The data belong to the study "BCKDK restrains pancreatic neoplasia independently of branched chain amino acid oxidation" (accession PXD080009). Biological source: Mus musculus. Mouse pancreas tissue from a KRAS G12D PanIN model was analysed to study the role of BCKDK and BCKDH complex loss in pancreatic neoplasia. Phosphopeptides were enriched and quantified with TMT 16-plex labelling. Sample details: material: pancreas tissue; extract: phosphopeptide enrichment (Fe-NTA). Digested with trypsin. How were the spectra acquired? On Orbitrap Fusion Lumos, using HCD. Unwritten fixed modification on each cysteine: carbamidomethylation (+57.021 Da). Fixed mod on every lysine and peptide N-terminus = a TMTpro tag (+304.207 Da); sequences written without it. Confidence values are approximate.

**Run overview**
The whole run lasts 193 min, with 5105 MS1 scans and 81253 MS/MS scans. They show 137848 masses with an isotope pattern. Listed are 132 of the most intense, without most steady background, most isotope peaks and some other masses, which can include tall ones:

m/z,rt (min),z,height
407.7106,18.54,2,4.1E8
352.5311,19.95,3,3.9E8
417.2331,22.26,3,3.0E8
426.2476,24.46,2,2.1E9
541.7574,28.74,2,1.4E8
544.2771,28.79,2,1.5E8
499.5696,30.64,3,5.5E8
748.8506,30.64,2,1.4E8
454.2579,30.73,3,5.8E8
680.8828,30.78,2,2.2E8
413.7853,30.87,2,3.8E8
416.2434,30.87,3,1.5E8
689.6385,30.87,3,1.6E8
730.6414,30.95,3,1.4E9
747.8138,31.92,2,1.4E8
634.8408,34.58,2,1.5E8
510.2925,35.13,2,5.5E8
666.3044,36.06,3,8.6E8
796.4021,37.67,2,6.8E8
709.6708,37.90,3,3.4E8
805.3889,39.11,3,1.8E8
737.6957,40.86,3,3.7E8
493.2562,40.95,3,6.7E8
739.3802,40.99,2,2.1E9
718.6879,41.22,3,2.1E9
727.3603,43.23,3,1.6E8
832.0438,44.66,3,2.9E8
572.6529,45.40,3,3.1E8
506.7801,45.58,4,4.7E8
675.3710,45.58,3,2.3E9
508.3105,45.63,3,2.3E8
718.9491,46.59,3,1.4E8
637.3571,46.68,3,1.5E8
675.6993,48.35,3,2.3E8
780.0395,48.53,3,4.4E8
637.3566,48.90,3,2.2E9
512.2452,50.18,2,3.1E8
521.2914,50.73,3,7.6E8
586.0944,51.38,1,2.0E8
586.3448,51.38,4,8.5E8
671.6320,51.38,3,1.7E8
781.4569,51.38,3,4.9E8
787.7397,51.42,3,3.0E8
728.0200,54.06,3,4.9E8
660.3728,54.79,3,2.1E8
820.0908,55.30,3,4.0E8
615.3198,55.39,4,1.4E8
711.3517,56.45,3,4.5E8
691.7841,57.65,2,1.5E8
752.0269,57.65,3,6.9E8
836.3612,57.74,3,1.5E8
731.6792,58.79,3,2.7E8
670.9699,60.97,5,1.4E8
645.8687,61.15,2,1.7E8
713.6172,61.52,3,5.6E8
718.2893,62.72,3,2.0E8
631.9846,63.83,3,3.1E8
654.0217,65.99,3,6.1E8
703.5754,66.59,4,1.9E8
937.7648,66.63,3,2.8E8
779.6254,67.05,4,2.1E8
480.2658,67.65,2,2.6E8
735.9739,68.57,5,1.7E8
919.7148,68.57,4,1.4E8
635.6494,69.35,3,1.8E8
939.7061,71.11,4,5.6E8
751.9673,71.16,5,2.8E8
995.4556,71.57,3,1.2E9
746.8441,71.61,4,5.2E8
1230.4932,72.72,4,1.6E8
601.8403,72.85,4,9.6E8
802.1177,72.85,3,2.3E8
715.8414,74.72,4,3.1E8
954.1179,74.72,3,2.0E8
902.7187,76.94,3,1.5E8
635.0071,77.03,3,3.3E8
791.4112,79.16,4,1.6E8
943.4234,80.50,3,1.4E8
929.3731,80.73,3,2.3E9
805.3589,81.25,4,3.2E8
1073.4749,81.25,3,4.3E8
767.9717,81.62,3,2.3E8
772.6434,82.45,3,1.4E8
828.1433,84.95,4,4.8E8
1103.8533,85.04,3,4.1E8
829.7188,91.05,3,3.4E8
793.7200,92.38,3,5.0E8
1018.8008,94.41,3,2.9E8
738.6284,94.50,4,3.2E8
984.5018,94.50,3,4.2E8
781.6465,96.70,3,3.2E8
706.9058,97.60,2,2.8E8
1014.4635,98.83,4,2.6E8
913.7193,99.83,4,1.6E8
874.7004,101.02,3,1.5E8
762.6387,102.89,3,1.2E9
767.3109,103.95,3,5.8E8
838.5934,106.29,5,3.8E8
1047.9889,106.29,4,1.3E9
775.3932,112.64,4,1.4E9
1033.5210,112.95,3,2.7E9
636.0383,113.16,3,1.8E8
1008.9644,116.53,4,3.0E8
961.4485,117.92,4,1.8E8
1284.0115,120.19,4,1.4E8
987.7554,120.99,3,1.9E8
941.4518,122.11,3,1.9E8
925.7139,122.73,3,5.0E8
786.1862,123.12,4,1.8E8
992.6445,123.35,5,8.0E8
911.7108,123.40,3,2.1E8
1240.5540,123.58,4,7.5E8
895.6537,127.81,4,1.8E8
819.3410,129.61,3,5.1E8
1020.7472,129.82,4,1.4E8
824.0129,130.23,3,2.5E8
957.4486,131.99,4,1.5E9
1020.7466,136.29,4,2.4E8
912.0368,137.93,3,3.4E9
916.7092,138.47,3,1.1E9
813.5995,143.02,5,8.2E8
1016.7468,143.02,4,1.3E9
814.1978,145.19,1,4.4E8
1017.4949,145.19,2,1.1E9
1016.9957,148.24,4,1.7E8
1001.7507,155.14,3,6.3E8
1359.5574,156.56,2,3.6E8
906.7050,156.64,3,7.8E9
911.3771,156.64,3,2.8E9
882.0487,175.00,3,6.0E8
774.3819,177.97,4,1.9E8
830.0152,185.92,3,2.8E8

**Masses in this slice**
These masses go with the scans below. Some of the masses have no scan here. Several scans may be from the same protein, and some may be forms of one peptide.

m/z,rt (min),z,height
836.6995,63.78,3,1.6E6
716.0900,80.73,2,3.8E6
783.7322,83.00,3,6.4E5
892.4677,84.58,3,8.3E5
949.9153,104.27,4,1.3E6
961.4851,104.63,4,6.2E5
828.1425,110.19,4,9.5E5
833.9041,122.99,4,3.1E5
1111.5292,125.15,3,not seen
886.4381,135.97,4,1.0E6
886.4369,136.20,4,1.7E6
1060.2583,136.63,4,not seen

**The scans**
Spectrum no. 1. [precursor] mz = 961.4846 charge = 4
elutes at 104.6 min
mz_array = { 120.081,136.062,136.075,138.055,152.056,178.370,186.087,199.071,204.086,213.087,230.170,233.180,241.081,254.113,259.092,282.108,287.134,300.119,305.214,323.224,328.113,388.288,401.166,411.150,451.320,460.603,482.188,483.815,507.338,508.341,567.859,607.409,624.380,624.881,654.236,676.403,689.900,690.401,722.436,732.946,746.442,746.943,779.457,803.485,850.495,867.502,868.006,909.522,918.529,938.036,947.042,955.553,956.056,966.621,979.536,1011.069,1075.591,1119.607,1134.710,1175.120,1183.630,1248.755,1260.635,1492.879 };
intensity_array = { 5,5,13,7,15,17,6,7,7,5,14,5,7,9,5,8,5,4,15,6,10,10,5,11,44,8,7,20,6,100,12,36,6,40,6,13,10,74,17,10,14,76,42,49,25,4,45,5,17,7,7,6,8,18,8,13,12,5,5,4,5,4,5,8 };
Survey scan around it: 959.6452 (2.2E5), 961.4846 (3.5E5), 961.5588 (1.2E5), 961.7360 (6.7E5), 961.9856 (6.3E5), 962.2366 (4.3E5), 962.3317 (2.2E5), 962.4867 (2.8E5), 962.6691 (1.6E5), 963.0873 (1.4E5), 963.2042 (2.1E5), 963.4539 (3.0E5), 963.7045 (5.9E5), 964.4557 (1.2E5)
Assignment: TKQPANMILETGQESETTS[+79.9663]EEAGDVGK
Confidence in the match: 45%
Alternative assignments: TKQPANMILETGQESETT[+79.9663]SEEAGDVGK [20%]; TKQPANMILETGQESET[+79.9663]TSEEAGDVGK [20%]; TKQPANMILETGQES[+79.9663]ETTSEEAGDVGK [10%]
Too few site-determining ions to place the modification firmly.
Fragment annotation (top candidate): 186.087 AN internal, 241.081 EE-H2O internal, 259.092 EE internal, 287.134 TGQ internal, 305.214 intact tag, 451.320 y1, 483.815 b3++, 508.341 y2, 567.859 b5++, 607.409 y3, 624.881 b6++, 690.401 b7++, 722.436 y4, 746.943 b8++, 779.457 y5, 803.485 b9++, 850.495 y6, 868.006 b10++, 909.522 b11-H2O++, 918.529 b11++, 938.036 b12-H2O++, 947.042 b12++, 966.621 b3, 979.536 y7, 1011.069 b13++, 1075.591 b14++, 1134.710 b5, 1175.120 b16-NH3++, 1183.630 b16++, 1248.755 b6, 1492.879 b8

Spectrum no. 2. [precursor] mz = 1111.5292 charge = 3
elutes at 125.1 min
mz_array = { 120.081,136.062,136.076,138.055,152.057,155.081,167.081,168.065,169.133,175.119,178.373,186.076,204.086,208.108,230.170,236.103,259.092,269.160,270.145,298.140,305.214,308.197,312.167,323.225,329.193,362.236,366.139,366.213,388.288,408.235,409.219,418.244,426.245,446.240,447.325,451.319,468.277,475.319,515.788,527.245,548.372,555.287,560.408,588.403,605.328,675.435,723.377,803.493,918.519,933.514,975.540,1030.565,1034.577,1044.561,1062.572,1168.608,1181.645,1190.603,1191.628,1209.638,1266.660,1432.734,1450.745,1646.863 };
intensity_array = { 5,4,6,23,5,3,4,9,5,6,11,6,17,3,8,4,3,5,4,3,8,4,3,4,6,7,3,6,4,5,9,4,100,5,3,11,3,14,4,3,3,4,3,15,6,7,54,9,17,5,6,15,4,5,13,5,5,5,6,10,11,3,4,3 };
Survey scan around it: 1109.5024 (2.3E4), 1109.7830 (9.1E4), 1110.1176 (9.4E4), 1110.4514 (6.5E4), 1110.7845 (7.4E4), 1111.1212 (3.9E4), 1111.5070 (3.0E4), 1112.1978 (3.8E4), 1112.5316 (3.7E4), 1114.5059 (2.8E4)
Assignment: GLLSQNGSFGPSPVSGGECS[+79.9663]PPLPAEPPGR
Confidence in the match: 70%
Alternative assignments: GLLSQNGSFGPS[+79.9663]PVSGGECSPPLPAEPPGR [10%]; GLLSQNGSFGPSPVS[+79.9663]GGECSPPLPAEPPGR [10%]
Too few site-determining ions to place the modification firmly.
Fragment annotation (top candidate): 120.081 imm F, 155.081 GP internal, 175.119 y1, 298.140 PAE internal, 305.214 intact tag, 308.197 PPL internal, 312.167 y3-NH3, 329.193 y3, 362.236 b1, 408.235 y4-H2O, 409.219 y4-NH3, 426.245 y4, 447.325 a2, 475.319 b2, 515.788 y10++, 527.245 PVSGGE internal, 555.287 y5, 560.408 a3, 588.403 b3, 605.328 PPLPAE internal, 675.435 b4, 723.377 y7, 803.493 b5, 933.514 y9, 1030.565 y10, 1044.561 b8-NH3, 1191.628 b9-NH3, 1432.734 b12-NH3

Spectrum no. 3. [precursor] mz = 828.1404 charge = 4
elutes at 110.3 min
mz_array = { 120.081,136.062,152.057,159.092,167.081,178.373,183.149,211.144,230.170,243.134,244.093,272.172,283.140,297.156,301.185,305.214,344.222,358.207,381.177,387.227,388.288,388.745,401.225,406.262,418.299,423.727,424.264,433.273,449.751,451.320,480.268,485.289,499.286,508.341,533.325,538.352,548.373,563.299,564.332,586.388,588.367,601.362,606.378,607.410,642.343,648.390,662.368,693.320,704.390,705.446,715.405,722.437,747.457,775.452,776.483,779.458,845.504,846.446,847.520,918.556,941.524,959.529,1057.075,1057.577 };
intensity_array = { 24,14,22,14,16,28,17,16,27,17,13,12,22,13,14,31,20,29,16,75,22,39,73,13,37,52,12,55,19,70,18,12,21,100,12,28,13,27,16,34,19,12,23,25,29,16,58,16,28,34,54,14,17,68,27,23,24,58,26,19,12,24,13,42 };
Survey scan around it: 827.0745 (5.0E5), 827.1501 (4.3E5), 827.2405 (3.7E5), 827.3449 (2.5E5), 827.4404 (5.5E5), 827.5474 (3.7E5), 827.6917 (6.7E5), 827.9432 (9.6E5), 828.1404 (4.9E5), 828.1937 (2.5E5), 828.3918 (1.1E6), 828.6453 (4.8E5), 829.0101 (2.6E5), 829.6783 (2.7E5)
Assignment: QPANMILET[+79.9663]GQESETTSEEAGDVGK
Confidence in the match: 25%
Alternative assignments: QPANMILETGQES[+79.9663]ETTSEEAGDVGK [20%]; QPANMILETGQESETTS[+79.9663]EEAGDVGK [20%]; QPANMILETGQESETT[+79.9663]SEEAGDVGK [10%]; something else [25%]
Too few site-determining ions to place the modification firmly.
Fragment annotation (top candidate): 244.093 AGD internal, 283.140 PAN internal, 305.214 intact tag, 433.273 b1, 451.320 y1, 508.341 y2, 601.362 b3, 607.410 y3, 715.405 b4, 722.437 y4, 779.458 y5, 846.446 b5, 941.524 b6-H2O, 959.529 b6

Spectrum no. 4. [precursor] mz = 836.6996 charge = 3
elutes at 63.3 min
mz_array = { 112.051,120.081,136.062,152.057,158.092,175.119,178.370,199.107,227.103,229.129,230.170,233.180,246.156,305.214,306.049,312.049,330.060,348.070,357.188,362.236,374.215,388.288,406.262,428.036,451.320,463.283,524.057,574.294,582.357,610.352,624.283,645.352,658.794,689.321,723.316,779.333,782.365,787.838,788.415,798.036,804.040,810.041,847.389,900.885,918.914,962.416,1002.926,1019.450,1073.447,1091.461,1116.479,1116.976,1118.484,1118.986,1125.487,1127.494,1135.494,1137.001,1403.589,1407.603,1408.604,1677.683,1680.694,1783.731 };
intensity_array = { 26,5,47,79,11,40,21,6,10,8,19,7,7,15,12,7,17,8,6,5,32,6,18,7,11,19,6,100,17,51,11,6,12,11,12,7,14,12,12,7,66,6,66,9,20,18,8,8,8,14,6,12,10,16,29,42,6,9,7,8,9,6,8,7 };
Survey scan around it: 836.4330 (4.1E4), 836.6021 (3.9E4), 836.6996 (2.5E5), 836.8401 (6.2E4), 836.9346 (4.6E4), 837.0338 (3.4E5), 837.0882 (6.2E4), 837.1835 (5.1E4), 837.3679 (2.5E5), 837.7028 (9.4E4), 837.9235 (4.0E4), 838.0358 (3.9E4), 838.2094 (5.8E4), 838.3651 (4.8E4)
Assignment: TGFPEEES[+79.9663]REDGTDAEQAR
Confidence in the match: 99%
Alternative assignments: none close
Fragment annotation: 120.081 imm F, 158.092 y1-NH3, 175.119 y1, 199.107 PE-CO internal, 227.103 PE internal, 229.129 y2-NH3, 246.156 y2, 305.214 intact tag, 357.188 y3-NH3, 374.215 y3, 406.262 b1, 463.283 b2, 574.294 y5, 582.357 a3, 610.352 b3, 624.283 y11++, 658.794 y12-H3PO4++, 689.321 y6, 723.316 y13-H3PO4++, 782.365 b11-H3PO4++, 787.838 y14-H3PO4++, 804.040 parent-H3PO4+++, 847.389 y8, 900.885 y16-H3PO4++, 918.914 b14-H3PO4++, 962.416 y9, 1002.926 y18-H3PO4++, 1073.447 y10-H2O, 1091.461 y10

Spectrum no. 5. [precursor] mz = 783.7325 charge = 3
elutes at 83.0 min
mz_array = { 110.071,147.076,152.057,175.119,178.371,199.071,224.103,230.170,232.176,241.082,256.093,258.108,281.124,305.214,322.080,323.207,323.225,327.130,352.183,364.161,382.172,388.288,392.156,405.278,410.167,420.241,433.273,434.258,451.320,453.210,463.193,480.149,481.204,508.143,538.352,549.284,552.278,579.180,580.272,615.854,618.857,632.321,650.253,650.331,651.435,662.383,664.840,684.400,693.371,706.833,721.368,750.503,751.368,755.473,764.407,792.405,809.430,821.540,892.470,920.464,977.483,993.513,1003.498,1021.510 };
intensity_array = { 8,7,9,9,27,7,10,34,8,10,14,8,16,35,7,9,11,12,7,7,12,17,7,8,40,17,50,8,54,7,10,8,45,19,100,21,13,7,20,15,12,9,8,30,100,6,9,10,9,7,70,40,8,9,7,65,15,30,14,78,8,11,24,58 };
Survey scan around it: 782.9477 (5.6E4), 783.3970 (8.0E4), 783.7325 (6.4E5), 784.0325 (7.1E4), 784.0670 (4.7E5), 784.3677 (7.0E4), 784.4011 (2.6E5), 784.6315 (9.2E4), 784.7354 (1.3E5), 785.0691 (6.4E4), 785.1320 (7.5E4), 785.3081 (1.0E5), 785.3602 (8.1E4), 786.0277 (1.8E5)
Assignment: DETAAQTPGS[+79.9663]GEAVLSK
Confidence in the match: 99%
Alternative assignments: none close
Fragment annotation: 258.108 GEA internal, 305.214 intact tag, 322.080 PGS[+79.9663] internal, 420.241 b1, 451.320 y1, 508.143 PGS[+79.9663]GE internal, 538.352 y2, 549.284 b2, 579.180 PGS[+79.9663]GEA internal, 615.854 y10-H3PO4++, 632.321 b3-H2O, 650.331 b3, 651.435 y3, 664.840 y10++, 693.371 a4, 721.368 b4, 750.503 y4, 764.407 a5, 792.405 b5, 821.540 y5, 892.470 a6, 920.464 b6, 993.513 a7, 1003.498 b7-H2O, 1021.510 b7

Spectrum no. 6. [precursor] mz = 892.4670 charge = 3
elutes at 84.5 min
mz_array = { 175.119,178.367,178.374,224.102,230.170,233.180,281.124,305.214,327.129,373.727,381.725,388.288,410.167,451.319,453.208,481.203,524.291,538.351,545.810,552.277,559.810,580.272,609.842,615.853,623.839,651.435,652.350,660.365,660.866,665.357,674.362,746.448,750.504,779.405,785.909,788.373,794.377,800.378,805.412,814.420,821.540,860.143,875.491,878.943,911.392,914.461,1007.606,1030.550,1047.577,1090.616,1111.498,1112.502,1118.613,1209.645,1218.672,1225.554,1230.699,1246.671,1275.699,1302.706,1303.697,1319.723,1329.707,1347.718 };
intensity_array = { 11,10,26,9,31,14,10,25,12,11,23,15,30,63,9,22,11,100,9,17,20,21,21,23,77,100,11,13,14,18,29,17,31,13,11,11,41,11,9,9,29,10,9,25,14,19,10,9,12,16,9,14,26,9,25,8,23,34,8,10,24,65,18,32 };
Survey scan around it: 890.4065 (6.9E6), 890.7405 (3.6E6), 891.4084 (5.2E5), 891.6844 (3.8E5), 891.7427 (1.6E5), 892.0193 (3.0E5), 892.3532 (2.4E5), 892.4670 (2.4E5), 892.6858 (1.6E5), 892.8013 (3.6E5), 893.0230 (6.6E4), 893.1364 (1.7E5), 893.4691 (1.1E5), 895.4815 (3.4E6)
Relative to scan 5, this peptide measures about 326.20 Da heavier. The peaks in common include that scan's y1, y2, y3, y4 and y5. Moved by the same mass: scan 5's b1 to 746.448 (b4 here), b2 to 875.491 (b5 here), b4 to 1047.577 (b7 here), b5 to 1118.613 (b8 here), b6 to 1246.671 (b9 here).
Assignment: GLRDETAAQTPGS[+79.9663]GEAVLSK
Confidence in the match: 99%
Alternative assignments: none close
Fragment annotation: 305.214 intact tag, 373.727 b4++, 451.319 y1, 524.291 b7++, 538.351 y2, 559.810 b8++, 615.853 y10-H3PO4++, 623.839 b9++, 651.435 y3, 665.357 b10-H2O++, 674.362 b10++, 746.448 b4, 750.504 y4, 785.909 b13-H3PO4++, 814.420 b14-H3PO4++, 821.540 y5, 875.491 b5, 878.943 b15-H3PO4++, 914.461 b16-H3PO4++, 1007.606 y7, 1030.550 b7-NH3, 1047.577 b7, 1090.616 a8, 1118.613 b8, 1218.672 a9, 1230.699 y10-H3PO4, 1246.671 b9, 1319.723 a10, 1329.707 b10-H2O, 1347.718 b10

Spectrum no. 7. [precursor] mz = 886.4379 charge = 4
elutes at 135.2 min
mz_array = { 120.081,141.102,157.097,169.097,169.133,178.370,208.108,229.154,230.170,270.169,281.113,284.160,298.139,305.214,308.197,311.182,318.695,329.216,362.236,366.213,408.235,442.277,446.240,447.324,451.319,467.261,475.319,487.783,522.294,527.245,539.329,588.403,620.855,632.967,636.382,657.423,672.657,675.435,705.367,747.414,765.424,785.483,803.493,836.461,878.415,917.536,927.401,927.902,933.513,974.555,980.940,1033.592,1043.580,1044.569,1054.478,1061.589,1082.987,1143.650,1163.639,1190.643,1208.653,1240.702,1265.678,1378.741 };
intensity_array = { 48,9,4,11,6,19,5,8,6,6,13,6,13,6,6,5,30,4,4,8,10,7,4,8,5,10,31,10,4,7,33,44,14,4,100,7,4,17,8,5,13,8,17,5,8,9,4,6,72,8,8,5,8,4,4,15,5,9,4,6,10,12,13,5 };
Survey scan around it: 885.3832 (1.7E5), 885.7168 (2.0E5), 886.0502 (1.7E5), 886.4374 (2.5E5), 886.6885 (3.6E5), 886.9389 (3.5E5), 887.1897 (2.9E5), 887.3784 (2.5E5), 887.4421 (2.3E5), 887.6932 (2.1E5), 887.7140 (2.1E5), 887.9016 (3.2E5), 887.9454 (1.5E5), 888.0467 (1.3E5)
Assignment: GLLSQNGSFGPS[+79.9663]PVSGGECSPPLPAEPPGRPL
Confidence in the match: 55%
Alternative assignments: GLLSQNGSFGPSPVSGGECS[+79.9663]PPLPAEPPGRPL [35%]; GLLSQNGSFGPSPVS[+79.9663]GGECSPPLPAEPPGRPL [10%]
Too few site-determining ions to place the modification firmly.
Fragment annotation (top candidate): 120.081 imm F, 141.102 PA-CO internal, 169.097 PA internal, 229.154 y2, 270.169 y5++, 284.160 PVS internal, 298.139 PAE internal, 305.214 intact tag, 308.197 PPL internal, 311.182 PGR internal, 318.695 y6++, 362.236 b1, 408.235 PPGR internal, 442.277 y4, 447.324 a2, 467.261 y9++, 475.319 b2, 527.245 PVSGGE internal, 539.329 y5, 588.403 b3, 620.855 y12++, 636.382 y6, 657.423 b4-H2O, 675.435 b4, 747.414 y7-H2O, 765.424 y7, 785.483 b5-H2O, 803.493 b5, 836.461 y8, 917.536 b6, 933.513 y9, 974.555 b7, 1033.592 a8, 1043.580 b8-H2O, 1044.569 b8-NH3, 1061.589 b8, 1143.650 y11, 1190.643 b9-H2O, 1208.653 b9, 1240.702 y12, 1265.678 b10

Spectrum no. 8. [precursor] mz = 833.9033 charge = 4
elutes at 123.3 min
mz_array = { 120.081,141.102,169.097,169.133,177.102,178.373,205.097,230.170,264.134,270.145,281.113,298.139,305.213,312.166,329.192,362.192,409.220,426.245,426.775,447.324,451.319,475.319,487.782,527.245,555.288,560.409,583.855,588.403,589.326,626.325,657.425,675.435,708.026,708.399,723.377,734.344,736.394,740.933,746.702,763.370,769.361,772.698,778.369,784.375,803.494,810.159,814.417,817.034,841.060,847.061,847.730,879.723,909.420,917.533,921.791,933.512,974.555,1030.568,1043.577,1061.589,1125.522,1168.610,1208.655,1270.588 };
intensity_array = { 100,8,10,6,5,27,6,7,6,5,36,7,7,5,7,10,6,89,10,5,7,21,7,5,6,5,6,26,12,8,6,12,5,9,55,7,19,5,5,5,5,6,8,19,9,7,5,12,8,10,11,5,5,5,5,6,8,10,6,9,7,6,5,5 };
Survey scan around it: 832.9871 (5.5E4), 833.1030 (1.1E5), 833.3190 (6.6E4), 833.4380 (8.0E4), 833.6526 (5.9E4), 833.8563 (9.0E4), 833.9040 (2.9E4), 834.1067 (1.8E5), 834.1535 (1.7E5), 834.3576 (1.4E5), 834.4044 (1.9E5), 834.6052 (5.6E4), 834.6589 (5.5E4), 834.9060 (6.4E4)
Assignment: GLLSQNGSFGPS[+79.9663]PVSGGECSPPLPAEPPGR
Confidence in the match: 50%
Alternative assignments: GLLSQNGSFGPSPVSGGECS[+79.9663]PPLPAEPPGR [40%]; GLLSQNGSFGPSPVS[+79.9663]GGECSPPLPAEPPGR [10%]
Too few site-determining ions to place the modification firmly.
Fragment annotation (top candidate): 120.081 imm F, 141.102 PA-CO internal, 169.097 PA internal, 177.102 FG-CO internal, 205.097 FG internal, 298.139 PAE internal, 305.213 intact tag, 312.166 y3-NH3, 329.192 y3, 362.192 y7++, 409.220 y4-NH3, 426.245 y4, 447.324 a2, 475.319 b2, 527.245 PVSGGE internal, 555.288 y5, 560.409 a3, 588.403 b3, 626.325 y6, 657.425 b4-H2O, 675.435 b4, 723.377 y7, 803.494 b5, 917.533 b6, 933.512 y9, 974.555 b7, 1030.568 y10, 1043.577 b8-H2O, 1061.589 b8, 1208.655 b9

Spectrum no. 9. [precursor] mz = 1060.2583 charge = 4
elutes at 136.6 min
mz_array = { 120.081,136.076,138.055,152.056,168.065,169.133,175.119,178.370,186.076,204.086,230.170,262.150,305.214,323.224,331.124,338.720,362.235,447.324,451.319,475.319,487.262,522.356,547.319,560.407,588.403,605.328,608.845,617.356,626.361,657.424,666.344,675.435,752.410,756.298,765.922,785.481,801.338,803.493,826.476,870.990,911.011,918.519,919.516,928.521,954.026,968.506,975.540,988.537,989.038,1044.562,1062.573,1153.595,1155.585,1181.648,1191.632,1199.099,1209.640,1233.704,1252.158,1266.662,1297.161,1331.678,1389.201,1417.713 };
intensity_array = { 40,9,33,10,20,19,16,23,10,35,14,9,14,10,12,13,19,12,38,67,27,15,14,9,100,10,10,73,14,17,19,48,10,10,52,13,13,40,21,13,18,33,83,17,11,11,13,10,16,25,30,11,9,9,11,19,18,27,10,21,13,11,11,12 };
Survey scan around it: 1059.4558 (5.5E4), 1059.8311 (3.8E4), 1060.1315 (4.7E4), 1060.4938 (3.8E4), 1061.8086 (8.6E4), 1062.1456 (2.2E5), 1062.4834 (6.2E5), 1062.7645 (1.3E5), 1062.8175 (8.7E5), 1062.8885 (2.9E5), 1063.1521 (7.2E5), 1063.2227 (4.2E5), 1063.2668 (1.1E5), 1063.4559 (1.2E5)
Assignment: GLLSQNGSFGPS[+79.9663]PVSGGECSPPLPAEPPGRPLS[+79.9663]ATLSR
Confidence in the match: 45%
Alternative assignments: GLLSQNGSFGPSPVSGGECS[+79.9663]PPLPAEPPGRPLS[+79.9663]ATLSR [30%]; GLLSQNGSFGPSPVS[+79.9663]GGECSPPLPAEPPGRPLS[+79.9663]ATLSR [10%]; something else [15%]
Too few site-determining ions to place the modification firmly.
Fragment annotation (top candidate): 120.081 imm F, 175.119 y1, 262.150 y2, 305.214 intact tag, 331.124 SGGE internal, 362.235 b1, 447.324 a2, 475.319 b2, 547.319 y5, 560.407 a3, 588.403 b3, 605.328 PPLPAE internal, 617.356 y12-H3PO4++, 657.424 b4-H2O, 666.344 y12++, 675.435 b4, 765.922 y15-H3PO4++, 785.481 b5-H2O, 803.493 b5, 826.476 y8-H3PO4, 870.990 y17-H3PO4++, 919.516 y18-H3PO4++, 968.506 y18++, 1044.562 b8-NH3, 1191.632 b9-NH3, 1233.704 y12-H3PO4, 1331.678 y12

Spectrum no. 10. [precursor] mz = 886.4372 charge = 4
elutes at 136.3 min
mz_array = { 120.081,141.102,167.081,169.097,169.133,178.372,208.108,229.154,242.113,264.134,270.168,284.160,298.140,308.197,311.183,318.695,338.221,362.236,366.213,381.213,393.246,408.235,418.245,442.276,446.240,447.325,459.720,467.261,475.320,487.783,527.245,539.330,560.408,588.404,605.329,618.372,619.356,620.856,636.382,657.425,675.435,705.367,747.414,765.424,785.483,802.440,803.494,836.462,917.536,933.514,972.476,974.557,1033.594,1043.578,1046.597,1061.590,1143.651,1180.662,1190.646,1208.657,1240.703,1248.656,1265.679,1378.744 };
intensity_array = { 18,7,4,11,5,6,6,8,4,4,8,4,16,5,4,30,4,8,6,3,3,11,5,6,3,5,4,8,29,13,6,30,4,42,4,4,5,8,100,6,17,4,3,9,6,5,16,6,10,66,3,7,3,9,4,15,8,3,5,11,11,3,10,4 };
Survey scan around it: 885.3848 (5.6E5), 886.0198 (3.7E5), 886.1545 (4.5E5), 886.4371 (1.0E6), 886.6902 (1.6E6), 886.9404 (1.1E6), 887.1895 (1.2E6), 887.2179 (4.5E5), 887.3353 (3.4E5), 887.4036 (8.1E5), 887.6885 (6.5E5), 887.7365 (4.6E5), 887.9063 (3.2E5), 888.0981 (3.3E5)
Assignment: GLLSQNGSFGPS[+79.9663]PVSGGECSPPLPAEPPGRPL
Confidence in the match: 45%
Alternative assignments: GLLSQNGSFGPSPVSGGECS[+79.9663]PPLPAEPPGRPL [45%]; GLLSQNGSFGPSPVS[+79.9663]GGECSPPLPAEPPGRPL [10%]
Too few site-determining ions to place the modification firmly.
Fragment annotation (top candidate): 120.081 imm F, 141.102 PA-CO internal, 169.097 PA internal, 229.154 y2, 270.168 y5++, 284.160 PVS internal, 298.140 PAE internal, 308.197 PPL internal, 311.183 PGR internal, 318.695 y6++, 362.236 b1, 408.235 PPGR internal, 442.276 y4, 447.325 a2, 467.261 y9++, 475.320 b2, 527.245 PVSGGE internal, 539.330 y5, 560.408 a3, 588.404 b3, 605.329 PPLPAE internal, 619.356 y6-NH3, 620.856 y12++, 636.382 y6, 657.425 b4-H2O, 675.435 b4, 747.414 y7-H2O, 765.424 y7, 785.483 b5-H2O, 803.494 b5, 836.462 y8, 917.536 b6, 933.514 y9, 974.557 b7, 1033.594 a8, 1043.578 b8-H2O, 1046.597 y10, 1061.590 b8, 1143.651 y11, 1180.662 a9, 1190.646 b9-H2O, 1208.657 b9, 1240.703 y12, 1248.656 b10-NH3, 1265.679 b10

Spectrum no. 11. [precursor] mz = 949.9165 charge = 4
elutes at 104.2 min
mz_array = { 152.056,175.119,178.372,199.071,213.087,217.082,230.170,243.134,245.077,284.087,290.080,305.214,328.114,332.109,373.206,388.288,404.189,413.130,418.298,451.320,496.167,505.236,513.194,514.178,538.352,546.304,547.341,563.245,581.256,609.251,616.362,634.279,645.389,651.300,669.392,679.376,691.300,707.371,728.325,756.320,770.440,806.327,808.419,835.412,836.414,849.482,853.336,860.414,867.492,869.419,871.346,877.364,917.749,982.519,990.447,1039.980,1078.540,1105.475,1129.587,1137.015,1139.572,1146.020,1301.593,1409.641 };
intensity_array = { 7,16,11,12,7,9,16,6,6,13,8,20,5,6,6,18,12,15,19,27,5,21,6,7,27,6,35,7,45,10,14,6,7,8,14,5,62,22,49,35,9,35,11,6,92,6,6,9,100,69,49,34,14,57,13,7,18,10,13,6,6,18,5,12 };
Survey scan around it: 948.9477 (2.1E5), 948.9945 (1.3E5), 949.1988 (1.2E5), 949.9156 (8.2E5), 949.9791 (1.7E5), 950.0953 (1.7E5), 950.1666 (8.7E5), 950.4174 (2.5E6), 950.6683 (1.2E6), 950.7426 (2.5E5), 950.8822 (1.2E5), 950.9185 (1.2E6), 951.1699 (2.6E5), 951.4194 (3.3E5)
Assignment: LECELESEDPDKGGNES[+79.9663]DDLANGETGGDR
Confidence in the match: 85%
Alternative assignments: something else [15%]
Fragment annotation: 175.119 y1, 305.214 intact tag, 328.114 DPD internal, 332.109 SED internal, 404.189 y4, 418.298 b1, 505.236 y5, 547.341 b2, 634.279 y6, 645.389 PDK internal, 679.376 a3, 691.300 y7, 707.371 b3, 808.419 a4, 836.414 b4, 1078.540 b6, 1409.641 b9

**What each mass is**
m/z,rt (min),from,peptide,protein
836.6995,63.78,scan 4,TGFPEEES[+79.9663]REDGTDAEQAR,Mia3
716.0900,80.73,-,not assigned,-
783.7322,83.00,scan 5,DETAAQTPGS[+79.9663]GEAVLSK,Mia3
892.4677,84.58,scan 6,GLRDETAAQTPGS[+79.9663]GEAVLSK,Mia3
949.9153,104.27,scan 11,LECELESEDPDKGGNES[+79.9663]DDLANGETGGDR,Mia3
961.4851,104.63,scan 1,TKQPANMILETGQESETTS[+79.9663]EEAGDVGK (site uncertain),Mia3
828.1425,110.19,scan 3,QPANMILET[+79.9663]GQESETTSEEAGDVGK (only a guess),"Mia3, if the peptide is right"
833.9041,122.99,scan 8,GLLSQNGSFGPS[+79.9663]PVSGGECSPPLPAEPPGR (site uncertain),Mia3
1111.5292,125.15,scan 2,GLLSQNGSFGPSPVSGGECS[+79.9663]PPLPAEPPGR (site uncertain),Mia3
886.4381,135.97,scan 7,GLLSQNGSFGPS[+79.9663]PVSGGECSPPLPAEPPGRPL (site uncertain),Mia3
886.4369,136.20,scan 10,GLLSQNGSFGPS[+79.9663]PVSGGECSPPLPAEPPGRPL (site uncertain),Mia3
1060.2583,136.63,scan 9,GLLSQNGSFGPS[+79.9663]PVSGGECSPPLPAEPPGRPLS[+79.9663]ATLSR (site uncertain),Mia3

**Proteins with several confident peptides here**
- Scans 1, 2, 4, 5, 6, 7, 8, 9, 10 and 11: 8 peptides of Transport and Golgi organization protein 1 homolog (Mia3, Q8BI84). These scans cover residues 652-670, 754-780, 808-827, 1442-1470 and 1686-1723 of its 1930 residues. Scan 3 may belong here too.